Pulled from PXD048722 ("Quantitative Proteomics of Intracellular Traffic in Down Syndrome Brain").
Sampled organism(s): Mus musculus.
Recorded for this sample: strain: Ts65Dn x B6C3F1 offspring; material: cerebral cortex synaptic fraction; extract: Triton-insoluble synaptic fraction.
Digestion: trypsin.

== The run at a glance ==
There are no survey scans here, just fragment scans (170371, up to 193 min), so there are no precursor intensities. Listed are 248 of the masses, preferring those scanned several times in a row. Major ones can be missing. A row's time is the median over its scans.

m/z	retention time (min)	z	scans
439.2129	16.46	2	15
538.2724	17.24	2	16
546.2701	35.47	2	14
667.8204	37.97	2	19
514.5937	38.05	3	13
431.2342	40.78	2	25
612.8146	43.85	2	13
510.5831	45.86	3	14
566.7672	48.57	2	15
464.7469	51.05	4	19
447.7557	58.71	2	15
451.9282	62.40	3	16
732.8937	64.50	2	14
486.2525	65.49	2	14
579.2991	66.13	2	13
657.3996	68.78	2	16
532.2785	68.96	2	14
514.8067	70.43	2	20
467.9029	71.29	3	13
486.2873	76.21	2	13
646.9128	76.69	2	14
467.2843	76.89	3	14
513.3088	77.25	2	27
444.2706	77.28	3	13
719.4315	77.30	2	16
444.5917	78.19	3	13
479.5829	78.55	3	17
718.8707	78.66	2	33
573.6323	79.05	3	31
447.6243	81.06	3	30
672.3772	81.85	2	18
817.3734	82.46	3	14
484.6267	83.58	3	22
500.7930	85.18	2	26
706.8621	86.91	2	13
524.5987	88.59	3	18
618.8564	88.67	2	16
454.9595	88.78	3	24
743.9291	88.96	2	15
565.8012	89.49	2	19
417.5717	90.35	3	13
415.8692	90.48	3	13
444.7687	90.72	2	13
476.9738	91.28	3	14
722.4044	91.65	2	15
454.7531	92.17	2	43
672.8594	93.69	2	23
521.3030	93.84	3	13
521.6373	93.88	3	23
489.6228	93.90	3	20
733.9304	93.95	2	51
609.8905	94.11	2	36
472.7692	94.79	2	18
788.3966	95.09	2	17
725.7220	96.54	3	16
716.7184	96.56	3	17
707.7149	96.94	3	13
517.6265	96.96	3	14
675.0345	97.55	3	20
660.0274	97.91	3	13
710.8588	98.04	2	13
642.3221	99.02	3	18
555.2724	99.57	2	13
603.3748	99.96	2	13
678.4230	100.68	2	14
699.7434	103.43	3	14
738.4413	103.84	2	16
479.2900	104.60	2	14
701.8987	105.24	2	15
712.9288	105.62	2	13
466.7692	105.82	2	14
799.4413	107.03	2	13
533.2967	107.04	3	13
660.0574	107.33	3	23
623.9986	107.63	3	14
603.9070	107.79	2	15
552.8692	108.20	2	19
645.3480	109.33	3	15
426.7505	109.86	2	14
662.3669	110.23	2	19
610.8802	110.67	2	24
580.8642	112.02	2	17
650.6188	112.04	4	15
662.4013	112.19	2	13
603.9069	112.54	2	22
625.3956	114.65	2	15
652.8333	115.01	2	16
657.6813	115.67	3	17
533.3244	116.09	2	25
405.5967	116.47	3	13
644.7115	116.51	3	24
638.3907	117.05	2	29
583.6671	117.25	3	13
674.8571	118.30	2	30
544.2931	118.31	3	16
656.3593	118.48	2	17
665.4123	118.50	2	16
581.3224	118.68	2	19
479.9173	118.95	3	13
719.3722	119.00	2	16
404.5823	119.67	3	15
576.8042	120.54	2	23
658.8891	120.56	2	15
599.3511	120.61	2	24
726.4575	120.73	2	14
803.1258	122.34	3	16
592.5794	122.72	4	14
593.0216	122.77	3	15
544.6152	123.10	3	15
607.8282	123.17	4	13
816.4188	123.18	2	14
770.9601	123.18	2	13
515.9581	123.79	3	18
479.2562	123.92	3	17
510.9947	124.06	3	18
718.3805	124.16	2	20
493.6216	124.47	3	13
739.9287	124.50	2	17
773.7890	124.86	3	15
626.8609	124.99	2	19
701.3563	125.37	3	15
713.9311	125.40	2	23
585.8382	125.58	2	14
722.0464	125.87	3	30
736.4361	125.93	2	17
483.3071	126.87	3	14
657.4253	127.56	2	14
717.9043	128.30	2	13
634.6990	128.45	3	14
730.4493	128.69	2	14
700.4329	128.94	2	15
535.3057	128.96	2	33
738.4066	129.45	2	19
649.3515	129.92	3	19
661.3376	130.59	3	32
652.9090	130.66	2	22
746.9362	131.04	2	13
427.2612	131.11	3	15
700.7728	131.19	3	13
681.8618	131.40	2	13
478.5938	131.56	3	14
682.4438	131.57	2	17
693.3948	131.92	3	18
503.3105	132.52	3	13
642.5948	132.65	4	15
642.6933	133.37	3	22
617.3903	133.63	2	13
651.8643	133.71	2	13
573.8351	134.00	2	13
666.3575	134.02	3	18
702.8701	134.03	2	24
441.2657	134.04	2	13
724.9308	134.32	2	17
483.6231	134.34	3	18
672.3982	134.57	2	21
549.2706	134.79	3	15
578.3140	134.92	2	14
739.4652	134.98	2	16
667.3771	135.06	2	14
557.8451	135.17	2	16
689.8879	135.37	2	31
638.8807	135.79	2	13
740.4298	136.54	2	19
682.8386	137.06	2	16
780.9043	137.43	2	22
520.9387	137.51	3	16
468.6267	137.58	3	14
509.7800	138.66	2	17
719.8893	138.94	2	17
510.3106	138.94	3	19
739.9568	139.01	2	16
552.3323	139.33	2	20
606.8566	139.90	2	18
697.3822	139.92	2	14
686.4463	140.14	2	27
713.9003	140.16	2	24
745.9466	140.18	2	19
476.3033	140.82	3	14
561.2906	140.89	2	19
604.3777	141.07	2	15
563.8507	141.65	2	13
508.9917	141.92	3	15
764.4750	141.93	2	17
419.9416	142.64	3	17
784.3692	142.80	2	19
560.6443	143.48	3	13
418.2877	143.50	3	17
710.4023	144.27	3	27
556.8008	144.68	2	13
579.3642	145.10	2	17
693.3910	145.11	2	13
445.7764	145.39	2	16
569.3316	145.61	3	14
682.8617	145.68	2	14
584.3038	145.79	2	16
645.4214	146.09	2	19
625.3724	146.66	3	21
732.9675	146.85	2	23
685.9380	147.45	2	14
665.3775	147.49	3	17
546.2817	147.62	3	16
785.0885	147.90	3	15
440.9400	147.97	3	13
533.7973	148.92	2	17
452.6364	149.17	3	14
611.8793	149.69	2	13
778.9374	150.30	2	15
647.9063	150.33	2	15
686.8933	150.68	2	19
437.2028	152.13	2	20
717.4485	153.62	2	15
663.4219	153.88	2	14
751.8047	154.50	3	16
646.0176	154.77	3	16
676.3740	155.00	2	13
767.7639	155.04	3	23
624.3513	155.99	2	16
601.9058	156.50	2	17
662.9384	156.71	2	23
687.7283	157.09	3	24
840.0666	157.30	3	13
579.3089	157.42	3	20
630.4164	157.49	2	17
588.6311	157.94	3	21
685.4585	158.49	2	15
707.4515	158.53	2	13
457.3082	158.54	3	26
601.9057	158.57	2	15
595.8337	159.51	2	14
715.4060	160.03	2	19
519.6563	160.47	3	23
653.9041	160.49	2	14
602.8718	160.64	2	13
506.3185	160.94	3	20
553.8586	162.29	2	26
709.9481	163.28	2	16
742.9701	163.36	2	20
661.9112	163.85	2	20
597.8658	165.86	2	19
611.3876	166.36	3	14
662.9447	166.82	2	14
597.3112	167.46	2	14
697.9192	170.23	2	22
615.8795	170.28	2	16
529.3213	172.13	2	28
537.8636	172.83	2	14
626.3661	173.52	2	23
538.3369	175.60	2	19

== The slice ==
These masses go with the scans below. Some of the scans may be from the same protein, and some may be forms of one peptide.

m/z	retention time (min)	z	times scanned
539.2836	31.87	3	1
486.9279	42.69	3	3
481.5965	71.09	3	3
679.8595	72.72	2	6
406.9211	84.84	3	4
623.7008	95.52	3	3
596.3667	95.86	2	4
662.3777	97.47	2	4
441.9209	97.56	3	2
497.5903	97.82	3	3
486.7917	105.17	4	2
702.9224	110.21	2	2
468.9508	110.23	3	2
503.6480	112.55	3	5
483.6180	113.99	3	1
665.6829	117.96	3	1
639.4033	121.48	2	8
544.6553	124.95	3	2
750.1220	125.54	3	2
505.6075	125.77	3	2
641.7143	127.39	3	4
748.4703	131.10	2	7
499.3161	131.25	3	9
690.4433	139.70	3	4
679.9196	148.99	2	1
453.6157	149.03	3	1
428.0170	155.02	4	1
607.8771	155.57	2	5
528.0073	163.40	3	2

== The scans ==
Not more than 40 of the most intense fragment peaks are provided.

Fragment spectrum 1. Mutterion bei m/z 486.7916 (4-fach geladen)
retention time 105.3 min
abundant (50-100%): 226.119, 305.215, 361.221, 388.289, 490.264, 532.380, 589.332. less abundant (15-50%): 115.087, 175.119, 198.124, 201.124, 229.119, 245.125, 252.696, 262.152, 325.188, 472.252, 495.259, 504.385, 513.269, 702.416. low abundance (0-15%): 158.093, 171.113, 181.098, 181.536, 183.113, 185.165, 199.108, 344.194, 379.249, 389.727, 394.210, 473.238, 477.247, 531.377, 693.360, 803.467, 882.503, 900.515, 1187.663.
Top candidate: (tmtpro)-KVPQVSTPTLVEVSR
Estimated probability: 95%
Alternative assignments: K(tmtpro)VPQVSTPTLVEVSR (prob. 5%)
The peaks do not settle the modification site.
From: Albumin (ALB, P02769, Bos taurus), a common contaminant
Fragment assignments, taking the likeliest candidate: [(158.093, "y1-NH3"), (171.113, "int TP-CO"), (175.119, "y1"), (181.098, "int TP-H2O"), (198.124, "int PQ-CO"), (199.108, "int TP"), (201.124, "int VE-CO"), (226.119, "int PQ"), (229.119, "int VE"), (245.125, "y2-NH3"), (262.152, "y2"), (305.215, "whole tag"), (325.188, "int VPQ"), (344.194, "y3-NH3"), (361.221, "y3"), (379.249, "b4++"), (472.252, "y4-H2O"), (473.238, "y4-NH3"), (490.264, "y4"), (504.385, "a2"), (513.269, "int PQVST"), (532.380, "b2"), (589.332, "y5"), (702.416, "y6"), (803.467, "y7"), (882.503, "y8-H2O"), (900.515, "y8"), (1187.663, "y11")]

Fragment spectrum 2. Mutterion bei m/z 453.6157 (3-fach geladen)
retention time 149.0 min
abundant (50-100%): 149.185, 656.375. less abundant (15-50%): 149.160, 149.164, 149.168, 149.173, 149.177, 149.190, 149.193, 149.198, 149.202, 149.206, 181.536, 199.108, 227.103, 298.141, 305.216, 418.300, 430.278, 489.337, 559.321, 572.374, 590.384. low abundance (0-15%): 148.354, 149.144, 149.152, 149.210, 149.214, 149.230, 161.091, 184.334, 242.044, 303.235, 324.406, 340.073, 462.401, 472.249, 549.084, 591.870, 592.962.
Top candidate: (tmtpro)-LATIPEALAR
Estimated probability: 99%
From: Galactose-3-O-sulfotransferase 3 (Gal3st3, P61315)
Fragment assignments: [(298.141, "int PEA"), (305.216, "whole tag"), (418.300, "b1"), (430.278, "y4"), (489.337, "b2"), (559.321, "y5"), (572.374, "b3-H2O"), (590.384, "b3"), (656.375, "y6")]

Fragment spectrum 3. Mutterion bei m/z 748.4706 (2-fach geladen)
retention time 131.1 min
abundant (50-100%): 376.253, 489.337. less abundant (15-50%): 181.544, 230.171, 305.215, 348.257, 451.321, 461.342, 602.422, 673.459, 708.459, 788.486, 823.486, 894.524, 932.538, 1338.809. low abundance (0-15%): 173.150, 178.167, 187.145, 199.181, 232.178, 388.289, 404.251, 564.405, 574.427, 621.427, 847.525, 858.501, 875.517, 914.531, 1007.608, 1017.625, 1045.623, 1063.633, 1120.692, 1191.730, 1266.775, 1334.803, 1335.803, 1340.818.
Top candidate: (tmtpro)-ALIADSGLK(tmtpro)
Estimated probability: 99%
From: Succinate--CoA ligase [ADP-forming] subunit beta, mitochondrial (Sucla2, Q9Z2I9)
Fragment assignments: [(305.215, "whole tag"), (348.257, "a1"), (376.253, "b1"), (451.321, "y1"), (461.342, "a2"), (489.337, "b2"), (564.405, "y2"), (574.427, "a3"), (602.422, "b3"), (621.427, "y3"), (673.459, "b4"), (708.459, "y4"), (788.486, "b5"), (823.486, "y5"), (847.525, "a6"), (875.517, "b6"), (894.524, "y6"), (914.531, "b7-H2O"), (932.538, "b7"), (1007.608, "y7"), (1017.625, "a8"), (1045.623, "b8"), (1120.692, "y8")]

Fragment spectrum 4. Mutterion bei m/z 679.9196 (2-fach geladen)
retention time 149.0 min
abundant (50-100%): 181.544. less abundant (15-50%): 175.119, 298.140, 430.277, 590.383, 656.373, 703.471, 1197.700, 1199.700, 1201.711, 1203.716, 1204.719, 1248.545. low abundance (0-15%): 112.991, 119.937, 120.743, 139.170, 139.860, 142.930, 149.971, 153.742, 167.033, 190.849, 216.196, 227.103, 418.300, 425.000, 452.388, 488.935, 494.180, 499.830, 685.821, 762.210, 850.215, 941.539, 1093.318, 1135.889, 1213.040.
The same neutral mass as scan 2, in a different charge state and at about the same time. Recurring here: that scan's b1, b3, y4 and y6.
Top candidate: (tmtpro)-LATIPEALAR
Estimated probability: 98%
From: Galactose-3-O-sulfotransferase 3 (Gal3st3, P61315)
Fragment assignments: [(175.119, "y1"), (418.300, "b1"), (430.277, "y4"), (590.383, "b3"), (656.373, "y6"), (703.471, "b4"), (941.539, "y9")]

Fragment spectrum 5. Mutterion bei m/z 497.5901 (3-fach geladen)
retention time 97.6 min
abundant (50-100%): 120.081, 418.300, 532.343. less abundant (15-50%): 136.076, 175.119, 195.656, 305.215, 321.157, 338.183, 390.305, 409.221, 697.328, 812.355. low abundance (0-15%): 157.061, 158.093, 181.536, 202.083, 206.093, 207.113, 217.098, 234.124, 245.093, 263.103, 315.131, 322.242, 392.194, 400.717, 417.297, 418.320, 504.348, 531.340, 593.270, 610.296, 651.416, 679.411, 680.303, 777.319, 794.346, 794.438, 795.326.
Top candidate: (tmtpro)-INFDSNSAYR
Estimated probability: 99%
From: Succinate--CoA ligase [ADP-forming] subunit beta, mitochondrial (Sucla2, Q9Z2I9)
Fragment assignments: [(120.081, "immonium F"), (136.076, "immonium Y"), (158.093, "y1-NH3"), (175.119, "y1"), (202.083, "int SN"), (263.103, "int FD"), (305.215, "whole tag"), (321.157, "y2-NH3"), (338.183, "y2"), (390.305, "a1"), (392.194, "y3-NH3"), (409.221, "y3"), (418.300, "b1"), (504.348, "a2"), (532.343, "b2"), (593.270, "y5-NH3"), (610.296, "y5"), (651.416, "a3"), (679.411, "b3"), (680.303, "y6-NH3"), (697.328, "y6"), (794.346, "y7-H2O"), (794.438, "b4"), (795.326, "y7-NH3"), (812.355, "y7")]

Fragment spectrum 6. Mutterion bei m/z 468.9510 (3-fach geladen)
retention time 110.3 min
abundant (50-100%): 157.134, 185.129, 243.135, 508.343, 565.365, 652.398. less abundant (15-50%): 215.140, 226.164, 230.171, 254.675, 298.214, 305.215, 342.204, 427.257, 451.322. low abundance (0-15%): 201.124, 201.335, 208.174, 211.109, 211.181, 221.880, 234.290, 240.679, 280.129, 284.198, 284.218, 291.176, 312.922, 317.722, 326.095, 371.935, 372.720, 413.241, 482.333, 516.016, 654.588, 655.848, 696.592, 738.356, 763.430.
Top candidate: ALLEVVQSGGK(tmtpro)
Estimated probability: 99%
From: Proteasome subunit alpha type-7 (Psma7, Q9Z2U0) (or a close relative)
Fragment assignments: [(157.134, "a2"), (185.129, "b2"), (215.140, "int LE-CO"), (226.164, "y1++"), (243.135, "int LE"), (254.675, "y2++"), (298.214, "b3"), (305.215, "whole tag"), (342.204, "int LEV"), (427.257, "b4"), (451.322, "y1"), (508.343, "y2"), (565.365, "y3"), (652.398, "y4"), (763.430, "y5-NH3")]

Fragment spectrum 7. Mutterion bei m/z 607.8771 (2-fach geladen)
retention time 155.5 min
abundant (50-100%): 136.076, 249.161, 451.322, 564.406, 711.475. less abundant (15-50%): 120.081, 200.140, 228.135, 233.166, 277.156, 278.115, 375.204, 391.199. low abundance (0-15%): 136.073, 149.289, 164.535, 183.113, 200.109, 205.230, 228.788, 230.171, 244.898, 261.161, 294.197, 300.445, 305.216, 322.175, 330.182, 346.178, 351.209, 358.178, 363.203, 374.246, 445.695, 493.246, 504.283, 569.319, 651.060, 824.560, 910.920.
Top candidate: LYNLFLK(tmtpro)
Estimated probability: 95%
From: Succinate--CoA ligase [ADP-forming] subunit beta, mitochondrial (Sucla2, Q9Z2I9)
Fragment assignments: [(120.081, "immonium F"), (136.076, "immonium Y"), (200.140, "int NL-CO"), (228.135, "int NL"), (233.166, "int LF-CO"), (249.161, "a2"), (261.161, "int LF"), (277.156, "b2"), (278.115, "int YN"), (305.216, "whole tag"), (363.203, "a3"), (374.246, "int LFL"), (375.204, "int NLF"), (391.199, "b3"), (451.322, "y1"), (504.283, "b4"), (564.406, "y2"), (711.475, "y3"), (824.560, "y4")]

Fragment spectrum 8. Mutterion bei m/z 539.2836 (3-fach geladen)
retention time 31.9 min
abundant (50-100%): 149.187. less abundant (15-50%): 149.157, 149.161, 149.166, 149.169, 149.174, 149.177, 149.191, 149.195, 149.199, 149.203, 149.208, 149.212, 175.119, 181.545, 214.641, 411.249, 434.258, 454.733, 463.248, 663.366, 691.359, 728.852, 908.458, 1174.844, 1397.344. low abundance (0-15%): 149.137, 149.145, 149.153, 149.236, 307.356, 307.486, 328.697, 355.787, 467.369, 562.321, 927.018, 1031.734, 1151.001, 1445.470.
Top candidate: (tmtpro)-EAGEPGDVEPRR
Estimated probability: 85%
From: Ras GTPase-activating protein-binding protein 1 (G3bp1, P97855)
Fragment assignments: [(175.119, "y1"), (214.641, "y3++"), (328.697, "y5++"), (411.249, "y3-NH3"), (434.258, "b1"), (454.733, "y8-NH3++"), (463.248, "y8++"), (562.321, "b3"), (663.366, "a4"), (691.359, "b4"), (908.458, "y8-NH3")]

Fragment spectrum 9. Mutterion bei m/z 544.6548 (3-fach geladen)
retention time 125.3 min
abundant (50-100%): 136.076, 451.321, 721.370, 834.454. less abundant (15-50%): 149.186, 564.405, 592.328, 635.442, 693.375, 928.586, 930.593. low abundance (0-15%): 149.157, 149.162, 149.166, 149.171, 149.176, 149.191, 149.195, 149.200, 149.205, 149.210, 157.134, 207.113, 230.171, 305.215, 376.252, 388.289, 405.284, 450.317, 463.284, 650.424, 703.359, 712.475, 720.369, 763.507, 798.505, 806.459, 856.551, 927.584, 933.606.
Top candidate: (tmtpro)-GTEELYAIK(tmtpro)
Estimated probability: 99%
From: Protein kinase C alpha type (Prkca, P20444)
Fragment assignments: [(136.076, "immonium Y"), (305.215, "whole tag"), (451.321, "y1"), (463.284, "b2"), (564.405, "y2"), (592.328, "b3"), (635.442, "y3"), (693.375, "a4"), (703.359, "b4-H2O"), (721.370, "b4"), (798.505, "y4"), (806.459, "a5"), (834.454, "b5")]

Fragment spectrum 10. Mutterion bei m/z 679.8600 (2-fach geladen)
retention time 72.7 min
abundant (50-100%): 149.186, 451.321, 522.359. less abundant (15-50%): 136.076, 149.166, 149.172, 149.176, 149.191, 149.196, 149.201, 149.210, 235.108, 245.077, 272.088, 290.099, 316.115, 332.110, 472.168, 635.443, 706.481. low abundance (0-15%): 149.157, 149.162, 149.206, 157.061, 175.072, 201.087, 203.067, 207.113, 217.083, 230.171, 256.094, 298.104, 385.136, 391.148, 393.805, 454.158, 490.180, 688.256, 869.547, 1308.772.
Top candidate: SSDEAYAIAK(tmtpro)
Estimated probability: 99%
From: Succinate--CoA ligase [ADP-forming] subunit beta, mitochondrial (Sucla2, Q9Z2I9)
Fragment assignments: [(136.076, "immonium Y"), (157.061, "b2-H2O"), (175.072, "b2"), (201.087, "int EA"), (203.067, "int SD"), (207.113, "int AY-CO"), (217.083, "int DE-CO"), (235.108, "int AY"), (245.077, "int DE"), (272.088, "b3-H2O"), (290.099, "b3"), (298.104, "int DEA-H2O"), (316.115, "int DEA"), (332.110, "int SDE"), (451.321, "y1"), (472.168, "b5-H2O"), (490.180, "b5"), (522.359, "y2"), (635.443, "y3"), (706.481, "y4"), (869.547, "y5")]

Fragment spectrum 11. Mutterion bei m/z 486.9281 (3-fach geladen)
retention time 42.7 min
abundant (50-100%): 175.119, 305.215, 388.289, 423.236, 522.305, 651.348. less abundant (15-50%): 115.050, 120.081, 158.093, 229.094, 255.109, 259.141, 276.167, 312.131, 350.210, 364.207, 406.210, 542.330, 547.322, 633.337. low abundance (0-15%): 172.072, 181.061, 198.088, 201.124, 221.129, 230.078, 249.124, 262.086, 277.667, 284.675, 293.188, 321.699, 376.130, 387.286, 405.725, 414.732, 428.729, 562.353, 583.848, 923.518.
Top candidate: GGNM(ox)K(tmtpro)EVFTR
Estimated probability: 99%
From: Creatine kinase B-type (Ckb, Q04447)
Fragment assignments: [(115.050, "b2"), (120.081, "immonium F"), (158.093, "y1-NH3"), (172.072, "int GN"), (175.119, "y1"), (221.129, "int FT-CO"), (229.094, "b3"), (249.124, "int FT"), (259.141, "y2-NH3"), (262.086, "int NM(ox)"), (276.167, "y2"), (305.215, "whole tag"), (312.131, "b4-CH4SO"), (376.130, "b4"), (406.210, "y3-NH3"), (423.236, "y3"), (522.305, "y4"), (542.330, "y6++"), (562.353, "int K(tmtpro)E"), (633.337, "y5-H2O"), (651.348, "y5")]

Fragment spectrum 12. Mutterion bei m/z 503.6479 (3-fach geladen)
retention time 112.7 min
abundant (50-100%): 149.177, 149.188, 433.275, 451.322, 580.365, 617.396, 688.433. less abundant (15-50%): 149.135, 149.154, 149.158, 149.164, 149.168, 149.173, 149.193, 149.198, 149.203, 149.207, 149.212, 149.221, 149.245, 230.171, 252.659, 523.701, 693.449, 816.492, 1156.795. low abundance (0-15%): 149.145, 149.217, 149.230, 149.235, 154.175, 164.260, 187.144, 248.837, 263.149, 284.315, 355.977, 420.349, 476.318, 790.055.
Top candidate: (tmtpro)-QALAQLEK(tmtpro)
Estimated probability: 99%
From: Voltage-dependent L-type calcium channel subunit beta-1 (Cacnb1, Q8R3Z5)
Fragment assignments: [(433.275, "b1"), (451.322, "y1"), (476.318, "a2"), (580.365, "y2"), (617.396, "b3"), (688.433, "b4"), (693.449, "y3"), (816.492, "b5")]

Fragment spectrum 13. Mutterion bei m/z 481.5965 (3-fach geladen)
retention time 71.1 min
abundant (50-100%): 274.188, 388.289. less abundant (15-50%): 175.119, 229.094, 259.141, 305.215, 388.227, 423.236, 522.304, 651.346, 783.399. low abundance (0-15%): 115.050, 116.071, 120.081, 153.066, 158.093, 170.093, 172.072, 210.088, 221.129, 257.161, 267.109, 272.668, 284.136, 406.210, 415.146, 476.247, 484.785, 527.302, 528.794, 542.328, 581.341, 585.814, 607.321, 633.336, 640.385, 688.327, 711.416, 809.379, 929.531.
Relative to scan 11, this peptide measures about 15.99 Da lighter. Recurring here: scan 11's b2, b3, y1, y3, y4, y5 and y6++.
Top candidate: GGNMK(tmtpro)EVFTR
Estimated probability: 99%
From: Creatine kinase B-type (Ckb, Q04447)
Fragment assignments: [(115.050, "b2"), (120.081, "immonium F"), (158.093, "y1-NH3"), (175.119, "y1"), (229.094, "b3"), (259.141, "y2-NH3"), (305.215, "whole tag"), (406.210, "y3-NH3"), (423.236, "y3"), (522.304, "y4"), (542.328, "y6++"), (633.336, "y5-H2O"), (651.346, "y5")]

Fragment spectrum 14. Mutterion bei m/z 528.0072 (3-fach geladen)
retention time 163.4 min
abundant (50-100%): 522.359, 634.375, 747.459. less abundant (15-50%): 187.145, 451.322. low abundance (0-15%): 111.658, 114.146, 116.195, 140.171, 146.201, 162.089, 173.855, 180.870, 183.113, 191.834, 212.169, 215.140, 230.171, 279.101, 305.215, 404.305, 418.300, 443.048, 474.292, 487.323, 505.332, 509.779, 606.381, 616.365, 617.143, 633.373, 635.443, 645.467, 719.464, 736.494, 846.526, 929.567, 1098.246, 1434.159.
Top candidate: (tmtpro)-LSEIVTLAK(tmtpro)
Estimated probability: 99%
From: Succinate--CoA ligase [ADP-forming] subunit beta, mitochondrial (Sucla2, Q9Z2I9)
Fragment assignments: [(187.145, "int TL-CO"), (215.140, "int TL"), (305.215, "whole tag"), (418.300, "b1"), (451.322, "y1"), (487.323, "b2-H2O"), (505.332, "b2"), (522.359, "y2"), (606.381, "a3"), (616.365, "b3-H2O"), (634.375, "b3"), (635.443, "y3"), (719.464, "y4-NH3"), (736.494, "y4"), (747.459, "b4"), (846.526, "b5"), (929.567, "b6-H2O")]

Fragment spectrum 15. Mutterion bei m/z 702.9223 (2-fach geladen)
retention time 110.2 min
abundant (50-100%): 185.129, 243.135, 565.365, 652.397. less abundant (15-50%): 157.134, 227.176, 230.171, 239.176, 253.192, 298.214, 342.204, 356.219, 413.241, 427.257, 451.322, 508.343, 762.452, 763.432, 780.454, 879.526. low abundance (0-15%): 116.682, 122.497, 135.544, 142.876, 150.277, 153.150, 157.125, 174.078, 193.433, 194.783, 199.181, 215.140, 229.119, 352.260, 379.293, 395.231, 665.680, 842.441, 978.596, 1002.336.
Same neutral mass as scan 6, in a different charge state and at about the same time. Recurring here: that scan's b2, b3, b4, y1, y2, y3 and y4.
Top candidate: ALLEVVQSGGK(tmtpro)
Estimated probability: 99%
From: Proteasome subunit alpha type-7 (Psma7, Q9Z2U0) (or a close relative)
Fragment assignments: [(157.134, "a2"), (185.129, "b2"), (199.181, "int LL-CO"), (215.140, "int LE-CO"), (227.176, "int LL"), (229.119, "int EV"), (243.135, "int LE"), (298.214, "b3"), (342.204, "int LEV"), (356.219, "int LLE"), (427.257, "b4"), (451.322, "y1"), (508.343, "y2"), (565.365, "y3"), (652.397, "y4"), (762.452, "y5-H2O"), (763.432, "y5-NH3"), (780.454, "y5"), (879.526, "y6"), (978.596, "y7")]

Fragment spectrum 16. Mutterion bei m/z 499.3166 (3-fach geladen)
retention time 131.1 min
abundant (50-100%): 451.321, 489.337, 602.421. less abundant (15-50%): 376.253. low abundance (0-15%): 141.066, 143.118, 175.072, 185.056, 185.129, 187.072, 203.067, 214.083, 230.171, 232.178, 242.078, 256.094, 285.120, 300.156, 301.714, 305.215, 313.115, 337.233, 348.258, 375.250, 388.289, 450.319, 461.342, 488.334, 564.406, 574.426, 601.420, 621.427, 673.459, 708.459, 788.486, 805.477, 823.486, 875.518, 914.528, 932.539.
The same neutral mass as scan 3, at another charge and at about the same time. Recurring here: that scan's b5, b6, b7, y1, y2, y3, y4 and y5.
Top candidate: (tmtpro)-ALIADSGLK(tmtpro)
Estimated probability: 99%
From: Succinate--CoA ligase [ADP-forming] subunit beta, mitochondrial (Sucla2, Q9Z2I9)
Fragment assignments: [(175.072, "int DS-CO"), (185.056, "int DS-H2O"), (185.129, "int IA"), (187.072, "int AD"), (203.067, "int DS"), (300.156, "int IAD"), (305.215, "whole tag"), (348.258, "a1"), (376.253, "b1"), (451.321, "y1"), (461.342, "a2"), (489.337, "b2"), (564.406, "y2"), (574.426, "a3"), (602.421, "b3"), (621.427, "y3"), (673.459, "b4"), (708.459, "y4"), (788.486, "b5"), (805.477, "y5-H2O"), (823.486, "y5"), (875.518, "b6"), (914.528, "b7-H2O"), (932.539, "b7")]

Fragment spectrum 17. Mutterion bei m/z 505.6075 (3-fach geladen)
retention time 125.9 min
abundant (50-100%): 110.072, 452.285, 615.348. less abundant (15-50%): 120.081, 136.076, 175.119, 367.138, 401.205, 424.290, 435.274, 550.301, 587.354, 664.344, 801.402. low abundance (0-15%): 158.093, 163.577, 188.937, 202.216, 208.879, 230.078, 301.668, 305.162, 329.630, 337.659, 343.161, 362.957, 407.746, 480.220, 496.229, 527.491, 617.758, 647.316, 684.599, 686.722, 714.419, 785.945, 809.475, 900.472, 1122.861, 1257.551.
Top candidate: (tmtpro)-FYVHNDIFR
Estimated probability: 99%
From: Ras GTPase-activating protein-binding protein 1 (G3bp1, P97855)
Fragment assignments: [(110.072, "immonium H"), (120.081, "immonium F"), (136.076, "immonium Y"), (158.093, "y1-NH3"), (175.119, "y1"), (230.078, "int ND"), (305.162, "y2-NH3"), (343.161, "int NDI"), (367.138, "int HND"), (401.205, "y6++"), (424.290, "a1"), (435.274, "y3"), (452.285, "b1"), (480.220, "int HNDI"), (550.301, "y4"), (587.354, "a2"), (615.348, "b2"), (647.316, "y5-NH3"), (664.344, "y5"), (714.419, "b3"), (801.402, "y6"), (900.472, "y7")]

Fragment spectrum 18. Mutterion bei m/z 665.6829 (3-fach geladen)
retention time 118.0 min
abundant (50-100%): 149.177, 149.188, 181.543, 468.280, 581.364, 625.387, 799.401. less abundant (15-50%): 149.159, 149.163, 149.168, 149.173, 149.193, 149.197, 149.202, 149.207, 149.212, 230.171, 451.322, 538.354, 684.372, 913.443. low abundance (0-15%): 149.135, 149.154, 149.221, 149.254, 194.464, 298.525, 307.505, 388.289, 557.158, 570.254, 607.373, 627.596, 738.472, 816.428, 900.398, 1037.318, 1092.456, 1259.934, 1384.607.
Top candidate: (tmtpro)-YICDNQDTISSK(tmtpro)
Estimated probability: 99%
From: Albumin (ALB, P02769, Bos taurus), a common contaminant
Fragment assignments: [(451.322, "y1"), (468.280, "b1"), (538.354, "y2"), (581.364, "b2"), (607.373, "y3-H2O"), (625.387, "y3"), (684.372, "b3"), (738.472, "y4"), (799.401, "b4"), (913.443, "b5")]

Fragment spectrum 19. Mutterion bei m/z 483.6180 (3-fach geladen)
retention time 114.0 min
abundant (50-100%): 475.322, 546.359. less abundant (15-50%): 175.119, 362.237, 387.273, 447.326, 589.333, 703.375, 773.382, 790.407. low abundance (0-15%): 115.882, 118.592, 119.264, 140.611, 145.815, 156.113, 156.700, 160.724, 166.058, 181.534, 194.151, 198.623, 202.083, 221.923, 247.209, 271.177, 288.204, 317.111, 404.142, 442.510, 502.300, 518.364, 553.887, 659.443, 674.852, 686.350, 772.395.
Top candidate: (tmtpro)-GLALSNSDVIR
Estimated probability: 99%
From: Ubiquitin carboxyl-terminal hydrolase isozyme L5 (Uchl5, Q9WUP7)
Fragment assignments: [(175.119, "y1"), (202.083, "int SN"), (271.177, "y2-NH3"), (288.204, "y2"), (317.111, "int NSD"), (362.237, "b1"), (387.273, "y3"), (404.142, "int SNSD"), (447.326, "a2"), (475.322, "b2"), (502.300, "y4"), (518.364, "a3"), (546.359, "b3"), (589.333, "y5"), (659.443, "b4"), (686.350, "y6-NH3"), (703.375, "y6"), (772.395, "y7-H2O"), (773.382, "y7-NH3"), (790.407, "y7")]

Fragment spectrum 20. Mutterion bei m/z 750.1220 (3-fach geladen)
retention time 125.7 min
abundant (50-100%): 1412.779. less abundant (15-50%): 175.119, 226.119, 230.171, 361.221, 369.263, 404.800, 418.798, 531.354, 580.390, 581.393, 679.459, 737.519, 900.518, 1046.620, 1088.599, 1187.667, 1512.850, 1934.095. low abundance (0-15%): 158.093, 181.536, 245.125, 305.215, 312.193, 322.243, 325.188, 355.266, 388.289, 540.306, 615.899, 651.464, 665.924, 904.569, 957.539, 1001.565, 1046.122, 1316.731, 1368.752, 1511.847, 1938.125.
Compared with scan 1, the neutral mass is about 304.21 Da heavier. Recurring here: that scan's y1, y3, y8 and y11. Shifted by that mass, divided by the ion's charge: that scan's b4++ to 531.354.
Top candidate: (tmtpro)-K(tmtpro)VPQVSTPTLVEVSR
Estimated probability: 99%
From: Albumin (ALB, P02769, Bos taurus), a common contaminant
Fragment assignments: [(158.093, "y1-NH3"), (175.119, "y1"), (226.119, "int PQ"), (245.125, "y2-NH3"), (305.215, "whole tag"), (312.193, "int PTL"), (325.188, "int VPQ"), (361.221, "y3"), (369.263, "b1++"), (418.798, "b2++"), (531.354, "b4++"), (540.306, "int PTLVE"), (665.924, "b7-H2O++"), (737.519, "b1"), (900.518, "y8"), (1001.565, "y9"), (1088.599, "y10"), (1187.667, "y11"), (1412.779, "y13"), (1511.847, "y14"), (1512.850, "y14 isotope")]

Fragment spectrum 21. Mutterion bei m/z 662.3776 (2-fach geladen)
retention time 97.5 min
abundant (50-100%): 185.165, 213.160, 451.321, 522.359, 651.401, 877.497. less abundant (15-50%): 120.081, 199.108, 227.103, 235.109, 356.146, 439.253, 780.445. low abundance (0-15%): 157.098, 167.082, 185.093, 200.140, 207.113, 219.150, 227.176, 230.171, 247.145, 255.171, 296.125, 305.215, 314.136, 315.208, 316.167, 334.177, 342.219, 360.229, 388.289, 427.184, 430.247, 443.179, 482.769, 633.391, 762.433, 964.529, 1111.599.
Top candidate: IVFSPEEAK(tmtpro)
Estimated probability: 99%
From: Succinate--CoA ligase [ADP-forming] subunit beta, mitochondrial (Sucla2, Q9Z2I9)
Fragment assignments: [(120.081, "immonium F"), (157.098, "int SP-CO"), (167.082, "int SP-H2O"), (185.093, "int SP"), (185.165, "a2"), (199.108, "int PE-CO"), (207.113, "int FS-CO"), (213.160, "b2"), (219.150, "int VF-CO"), (227.103, "int PE"), (235.109, "int FS"), (247.145, "int VF"), (296.125, "int SPE-H2O"), (305.215, "whole tag"), (314.136, "int SPE"), (316.167, "int VFS-H2O"), (334.177, "int VFS"), (342.219, "b3-H2O"), (356.146, "int PEE"), (360.229, "b3"), (427.184, "int PEEA"), (430.247, "y5-H2O++"), (439.253, "y5++"), (443.179, "int SPEE"), (451.321, "y1"), (482.769, "y6++"), (522.359, "y2"), (633.391, "y3-H2O"), (651.401, "y3"), (762.433, "y4-H2O"), (780.445, "y4"), (877.497, "y5"), (964.529, "y6"), (1111.599, "y7")]

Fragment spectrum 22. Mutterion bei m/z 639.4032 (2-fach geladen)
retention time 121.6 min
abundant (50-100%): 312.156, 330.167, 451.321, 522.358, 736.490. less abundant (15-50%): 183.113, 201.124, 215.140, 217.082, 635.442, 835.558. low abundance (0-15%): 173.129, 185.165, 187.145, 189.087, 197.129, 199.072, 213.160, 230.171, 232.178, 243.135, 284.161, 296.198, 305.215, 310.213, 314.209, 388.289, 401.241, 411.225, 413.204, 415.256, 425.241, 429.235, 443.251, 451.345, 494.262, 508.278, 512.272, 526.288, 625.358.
Relative to scan 14, the neutral mass is about 304.21 Da lighter. Recurring here: scan 14's y1, y2, y3 and y4. Shifted by that mass: scan 14's b2 to 201.124, b3 to 330.167, b4 to 443.251.
Top candidate: LSEIVTLAK(tmtpro)
Estimated probability: 99%
From: Succinate--CoA ligase [ADP-forming] subunit beta, mitochondrial (Sucla2, Q9Z2I9)
Fragment assignments: [(173.129, "a2"), (183.113, "b2-H2O"), (185.165, "int IV-CO"), (187.145, "int TL-CO"), (189.087, "int SE-CO"), (197.129, "int TL-H2O"), (199.072, "int SE-H2O"), (201.124, "b2"), (213.160, "int IV"), (215.140, "int TL"), (217.082, "int SE"), (243.135, "int EI"), (296.198, "int IVT-H2O"), (305.215, "whole tag"), (312.156, "b3-H2O"), (314.209, "int IVT"), (330.167, "b3"), (415.256, "a4"), (425.241, "b4-H2O"), (429.235, "int SEIV"), (443.251, "b4"), (451.321, "y1"), (522.358, "y2"), (625.358, "b6-H2O"), (635.442, "y3"), (736.490, "y4"), (835.558, "y5")]

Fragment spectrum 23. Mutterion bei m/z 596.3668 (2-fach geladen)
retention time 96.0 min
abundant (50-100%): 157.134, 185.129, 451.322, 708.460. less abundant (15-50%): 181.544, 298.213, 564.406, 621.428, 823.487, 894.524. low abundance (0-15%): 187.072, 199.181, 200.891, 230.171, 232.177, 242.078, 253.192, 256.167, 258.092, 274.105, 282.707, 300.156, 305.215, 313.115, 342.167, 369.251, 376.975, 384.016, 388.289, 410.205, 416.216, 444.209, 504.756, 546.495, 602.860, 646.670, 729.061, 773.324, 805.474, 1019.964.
Against scan 3, this peptide measures about 304.21 Da lighter. The peaks in common include scan 3's y1, y2, y3, y4, y5 and y6. Moved by the same mass: scan 3's b2 to 185.129, b3 to 298.213, b4 to 369.251.
Top candidate: ALIADSGLK(tmtpro)
Estimated probability: 99%
From: Succinate--CoA ligase [ADP-forming] subunit beta, mitochondrial (Sucla2, Q9Z2I9)
Fragment assignments: [(157.134, "a2"), (185.129, "b2"), (187.072, "int AD"), (274.105, "int ADS"), (298.213, "b3"), (300.156, "int IAD"), (305.215, "whole tag"), (369.251, "b4"), (451.322, "y1"), (564.406, "y2"), (621.428, "y3"), (708.460, "y4"), (805.474, "y5-H2O"), (823.487, "y5"), (894.524, "y6")]

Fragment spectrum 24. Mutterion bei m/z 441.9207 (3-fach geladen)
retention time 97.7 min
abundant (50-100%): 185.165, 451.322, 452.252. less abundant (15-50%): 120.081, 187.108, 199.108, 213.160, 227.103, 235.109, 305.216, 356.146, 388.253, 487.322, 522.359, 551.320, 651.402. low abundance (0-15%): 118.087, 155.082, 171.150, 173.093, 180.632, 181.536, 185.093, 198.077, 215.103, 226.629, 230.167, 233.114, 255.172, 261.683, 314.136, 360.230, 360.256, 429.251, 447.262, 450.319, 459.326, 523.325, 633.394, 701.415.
Same neutral mass as scan 21, in a different charge state and at about the same time. Shared peaks include that scan's b2, b3, y1, y2 and y3.
Top candidate: IVFSPEEAK(tmtpro)
Estimated probability: 99%
From: Succinate--CoA ligase [ADP-forming] subunit beta, mitochondrial (Sucla2, Q9Z2I9)
Fragment assignments: [(120.081, "immonium F"), (185.093, "int SP"), (185.165, "a2"), (199.108, "int PE-CO"), (213.160, "b2"), (227.103, "int PE"), (235.109, "int FS"), (261.683, "y2++"), (305.216, "whole tag"), (314.136, "int SPE"), (356.146, "int PEE"), (360.230, "b3"), (429.251, "b4-H2O"), (447.262, "b4"), (451.322, "y1"), (522.359, "y2"), (633.394, "y3-H2O"), (651.402, "y3")]

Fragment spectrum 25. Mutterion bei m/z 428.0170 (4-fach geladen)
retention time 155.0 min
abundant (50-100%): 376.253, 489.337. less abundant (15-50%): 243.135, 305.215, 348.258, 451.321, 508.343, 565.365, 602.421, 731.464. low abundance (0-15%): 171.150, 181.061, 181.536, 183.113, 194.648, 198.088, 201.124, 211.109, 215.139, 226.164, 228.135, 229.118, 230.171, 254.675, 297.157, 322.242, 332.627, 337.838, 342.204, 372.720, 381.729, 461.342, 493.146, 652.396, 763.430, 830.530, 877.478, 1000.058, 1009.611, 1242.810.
Compared with scan 6, this peptide measures about 304.21 Da heavier. Shared peaks include scan 6's y1, y1++, y2, y2++, y3 and y4. Moved by the same mass: scan 6's b2 to 489.337, b3 to 602.421, b4 to 731.464.
Top candidate: (tmtpro)-ALLEVVQSGGK(tmtpro)
Estimated probability: 99%
From: Proteasome subunit alpha type-7 (Psma7, Q9Z2U0) (or a close relative)
Fragment assignments: [(201.124, "int EV-CO"), (211.109, "int EV-H2O"), (215.139, "int LE-CO"), (226.164, "y1++"), (228.135, "int VQ"), (229.118, "int EV"), (243.135, "int LE"), (254.675, "y2++"), (305.215, "whole tag"), (342.204, "int LEV"), (348.258, "a1"), (376.253, "b1"), (381.729, "y5-H2O++"), (451.321, "y1"), (461.342, "a2"), (489.337, "b2"), (508.343, "y2"), (565.365, "y3"), (602.421, "b3"), (652.396, "y4"), (731.464, "b4"), (763.430, "y5-NH3"), (830.530, "b5")]

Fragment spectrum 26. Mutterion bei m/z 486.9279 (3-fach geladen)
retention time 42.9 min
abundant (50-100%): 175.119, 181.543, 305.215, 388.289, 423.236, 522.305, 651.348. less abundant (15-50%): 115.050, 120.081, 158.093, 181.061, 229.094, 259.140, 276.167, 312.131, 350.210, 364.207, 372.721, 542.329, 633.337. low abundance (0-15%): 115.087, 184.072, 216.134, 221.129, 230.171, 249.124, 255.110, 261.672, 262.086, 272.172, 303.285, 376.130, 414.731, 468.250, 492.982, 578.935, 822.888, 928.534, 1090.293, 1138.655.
Same precursor as scan 11 and at about the same time. Shared peaks include that scan's b3, b4, y1, y2, y3, y4, y5 and y6++.
Top candidate: GGNM(ox)K(tmtpro)EVFTR
Estimated probability: 99%
From: Creatine kinase B-type (Ckb, Q04447)
Fragment assignments: [(115.050, "b2"), (120.081, "immonium F"), (158.093, "y1-NH3"), (175.119, "y1"), (221.129, "int FT-CO"), (229.094, "b3"), (249.124, "int FT"), (259.140, "y2-NH3"), (262.086, "int NM(ox)"), (276.167, "y2"), (305.215, "whole tag"), (312.131, "b4-CH4SO"), (376.130, "b4"), (423.236, "y3"), (522.305, "y4"), (542.329, "y6++"), (633.337, "y5-H2O"), (651.348, "y5")]

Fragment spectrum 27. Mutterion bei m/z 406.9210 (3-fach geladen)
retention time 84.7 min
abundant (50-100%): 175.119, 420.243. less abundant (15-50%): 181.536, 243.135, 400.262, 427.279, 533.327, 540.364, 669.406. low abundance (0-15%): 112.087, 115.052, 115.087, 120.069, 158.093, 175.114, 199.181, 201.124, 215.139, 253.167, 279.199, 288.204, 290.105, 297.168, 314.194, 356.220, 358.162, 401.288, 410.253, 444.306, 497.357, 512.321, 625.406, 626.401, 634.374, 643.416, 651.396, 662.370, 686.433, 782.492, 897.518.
Top candidate: (tmtpro)-DLEIIRR
Estimated probability: 99%
From: LYR motif-containing protein 4 (Lyrm4, Q8K215)
Fragment assignments: [(112.087, "immonium R-NH3"), (158.093, "y1-NH3"), (175.119, "y1"), (215.139, "int LE-CO"), (243.135, "int LE"), (279.199, "y4++"), (314.194, "y2-NH3"), (356.220, "int LEI"), (400.262, "y6++"), (420.243, "b1"), (427.279, "y3-NH3"), (444.306, "y3"), (512.321, "int EIIR"), (533.327, "b2"), (540.364, "y4-NH3"), (634.374, "a3"), (662.370, "b3"), (669.406, "y5-NH3"), (686.433, "y5"), (782.492, "y6-NH3")]

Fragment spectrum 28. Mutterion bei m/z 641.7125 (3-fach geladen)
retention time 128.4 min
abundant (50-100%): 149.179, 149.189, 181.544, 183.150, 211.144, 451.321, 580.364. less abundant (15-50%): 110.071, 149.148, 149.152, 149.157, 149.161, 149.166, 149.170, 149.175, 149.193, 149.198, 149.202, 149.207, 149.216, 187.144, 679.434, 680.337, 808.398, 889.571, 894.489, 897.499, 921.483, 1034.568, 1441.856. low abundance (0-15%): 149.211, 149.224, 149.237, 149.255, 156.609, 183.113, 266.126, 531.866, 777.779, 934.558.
Top candidate: TLAEHQQLIPLVEK(tmtpro)
Estimated probability: 99%
From: Ubiquitin carboxyl-terminal hydrolase isozyme L5 (Uchl5, Q9WUP7)
Fragment assignments: [(110.071, "immonium H"), (187.144, "a2"), (451.321, "y1"), (580.364, "y2"), (679.434, "y3"), (680.337, "b6"), (808.398, "b7"), (889.571, "y5"), (921.483, "b8"), (1034.568, "b9")]

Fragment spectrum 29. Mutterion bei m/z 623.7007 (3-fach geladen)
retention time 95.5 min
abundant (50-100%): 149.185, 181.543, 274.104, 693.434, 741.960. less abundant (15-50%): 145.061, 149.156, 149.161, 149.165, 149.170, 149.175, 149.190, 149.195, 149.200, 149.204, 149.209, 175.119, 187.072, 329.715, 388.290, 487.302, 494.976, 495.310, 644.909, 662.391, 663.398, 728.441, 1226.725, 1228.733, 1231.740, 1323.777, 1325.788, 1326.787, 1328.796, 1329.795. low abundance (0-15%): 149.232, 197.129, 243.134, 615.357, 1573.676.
Top candidate: SGELPPQK(tmtpro)LQALQR
Estimated probability: 99%
From: Protein lin-7 homolog B (Lin7b, O88951)
Fragment assignments: [(145.061, "b2"), (175.119, "y1"), (274.104, "b3"), (487.302, "y4"), (615.357, "y5"), (644.909, "y8++"), (693.434, "y9++"), (728.441, "y6"), (741.960, "y10++")]

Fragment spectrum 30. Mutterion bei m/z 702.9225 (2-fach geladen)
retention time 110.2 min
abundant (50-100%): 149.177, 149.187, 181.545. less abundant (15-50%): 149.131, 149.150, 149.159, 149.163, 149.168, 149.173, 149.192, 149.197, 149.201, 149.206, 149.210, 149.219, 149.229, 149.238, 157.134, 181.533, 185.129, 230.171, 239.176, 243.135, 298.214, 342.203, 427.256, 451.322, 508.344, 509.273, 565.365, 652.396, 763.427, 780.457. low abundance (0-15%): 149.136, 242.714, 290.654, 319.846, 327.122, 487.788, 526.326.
The same precursor as scan 15 and at about the same time. Recurring here: scan 15's b2, b3, b4, y1, y2, y3, y4 and y5.
Top candidate: ALLEVVQSGGK(tmtpro)
Estimated probability: 99%
From: Proteasome subunit alpha type-7 (Psma7, Q9Z2U0) (or a close relative)
Fragment assignments: [(157.134, "a2"), (185.129, "b2"), (298.214, "b3"), (342.203, "int LEV"), (427.256, "b4"), (451.322, "y1"), (508.344, "y2"), (526.326, "b5"), (565.365, "y3"), (652.396, "y4"), (763.427, "y5-NH3"), (780.457, "y5")]

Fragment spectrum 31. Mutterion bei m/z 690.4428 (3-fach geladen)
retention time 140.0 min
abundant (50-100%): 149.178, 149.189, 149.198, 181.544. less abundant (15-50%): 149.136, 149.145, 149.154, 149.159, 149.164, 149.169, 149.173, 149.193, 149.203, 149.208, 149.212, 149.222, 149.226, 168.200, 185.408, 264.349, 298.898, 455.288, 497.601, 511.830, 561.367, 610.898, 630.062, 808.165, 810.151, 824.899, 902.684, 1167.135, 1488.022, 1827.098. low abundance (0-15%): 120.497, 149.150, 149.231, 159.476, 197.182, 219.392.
Top candidate: (tmtpro)-GK(tmtpro)DIVVLGVEK(tmtpro)
Estimated probability: 90%
From: Proteasome subunit alpha type-7 (Psma7, Q9Z2U0)
Fragment assignments: [(455.288, "b3++"), (511.830, "b4++"), (561.367, "b5++"), (610.898, "b6++")]

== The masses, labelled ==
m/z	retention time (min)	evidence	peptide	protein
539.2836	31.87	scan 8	(tmtpro)-EAGEPGDVEPRR	G3bp1
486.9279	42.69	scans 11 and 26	GGNM(ox)K(tmtpro)EVFTR	Ckb
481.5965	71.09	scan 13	GGNMK(tmtpro)EVFTR	Ckb
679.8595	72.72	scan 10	SSDEAYAIAK(tmtpro)	Sucla2
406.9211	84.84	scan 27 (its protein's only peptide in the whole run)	(tmtpro)-DLEIIRR	Lyrm4 (rests on one peptide)
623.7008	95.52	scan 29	SGELPPQK(tmtpro)LQALQR	Lin7b
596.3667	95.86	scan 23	ALIADSGLK(tmtpro)	Sucla2
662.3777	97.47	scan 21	IVFSPEEAK(tmtpro)	Sucla2
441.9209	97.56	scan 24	IVFSPEEAK(tmtpro)	Sucla2
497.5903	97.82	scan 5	(tmtpro)-INFDSNSAYR	Sucla2
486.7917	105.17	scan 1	(tmtpro)-KVPQVSTPTLVEVSR (site uncertain)	ALB of Bos taurus, a contaminant
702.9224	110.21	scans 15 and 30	ALLEVVQSGGK(tmtpro)	Psma7 (or a close relative)
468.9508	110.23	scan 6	ALLEVVQSGGK(tmtpro)	Psma7 (or a close relative)
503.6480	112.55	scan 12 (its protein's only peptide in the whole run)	(tmtpro)-QALAQLEK(tmtpro)	Cacnb1 (rests on one peptide)
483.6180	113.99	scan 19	(tmtpro)-GLALSNSDVIR	Uchl5
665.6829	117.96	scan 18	(tmtpro)-YICDNQDTISSK(tmtpro)	ALB of Bos taurus, a contaminant
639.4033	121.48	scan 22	LSEIVTLAK(tmtpro)	Sucla2
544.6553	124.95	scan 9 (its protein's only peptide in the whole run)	(tmtpro)-GTEELYAIK(tmtpro)	Prkca (rests on one peptide)
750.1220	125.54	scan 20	(tmtpro)-K(tmtpro)VPQVSTPTLVEVSR	ALB of Bos taurus, a contaminant
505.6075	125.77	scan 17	(tmtpro)-FYVHNDIFR	G3bp1
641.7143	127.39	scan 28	TLAEHQQLIPLVEK(tmtpro)	Uchl5
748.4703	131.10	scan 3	(tmtpro)-ALIADSGLK(tmtpro)	Sucla2
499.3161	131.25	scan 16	(tmtpro)-ALIADSGLK(tmtpro)	Sucla2
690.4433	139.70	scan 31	(tmtpro)-GK(tmtpro)DIVVLGVEK(tmtpro)	Psma7
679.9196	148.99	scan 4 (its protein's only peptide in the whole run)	(tmtpro)-LATIPEALAR	Gal3st3 (rests on one peptide)
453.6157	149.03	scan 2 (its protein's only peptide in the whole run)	(tmtpro)-LATIPEALAR	Gal3st3 (rests on one peptide)
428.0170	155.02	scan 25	(tmtpro)-ALLEVVQSGGK(tmtpro)	Psma7 (or a close relative)
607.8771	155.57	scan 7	LYNLFLK(tmtpro)	Sucla2
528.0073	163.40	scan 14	(tmtpro)-LSEIVTLAK(tmtpro)	Sucla2

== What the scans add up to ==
- Scans 1, 18 and 20: 2 peptides of Albumin (ALB, P02769, Bos taurus), a common contaminant. These scans cover residues 286-297 and 437-451 of its 607 residues.
- Scans 3, 5, 7, 10, 14, 16, 21, 22, 23 and 24: 6 peptides of Succinate--CoA ligase [ADP-forming] subunit beta, mitochondrial (Sucla2, Q9Z2I9). These scans cover residues 79-88, 121-129, 243-249, 275-284, 418-426 and 443-451 of its 463 residues.
- Scans 6, 15, 25, 30 and 31: 2 peptides of Proteasome subunit alpha type-7 (Psma7, Q9Z2U0). These scans cover residues 37-47 and 194-204 of its 248 residues. 1 of the peptides could also come from a close relative.
- Scans 8 and 17: 2 peptides of Ras GTPase-activating protein-binding protein 1 (G3bp1, P97855). These scans cover residues 124-132 and 319-330 of its 465 residues.
- Scans 19 and 28: 2 peptides of Ubiquitin carboxyl-terminal hydrolase isozyme L5 (Uchl5, Q9WUP7). These scans cover residues 127-137 and 302-315 of its 329 residues.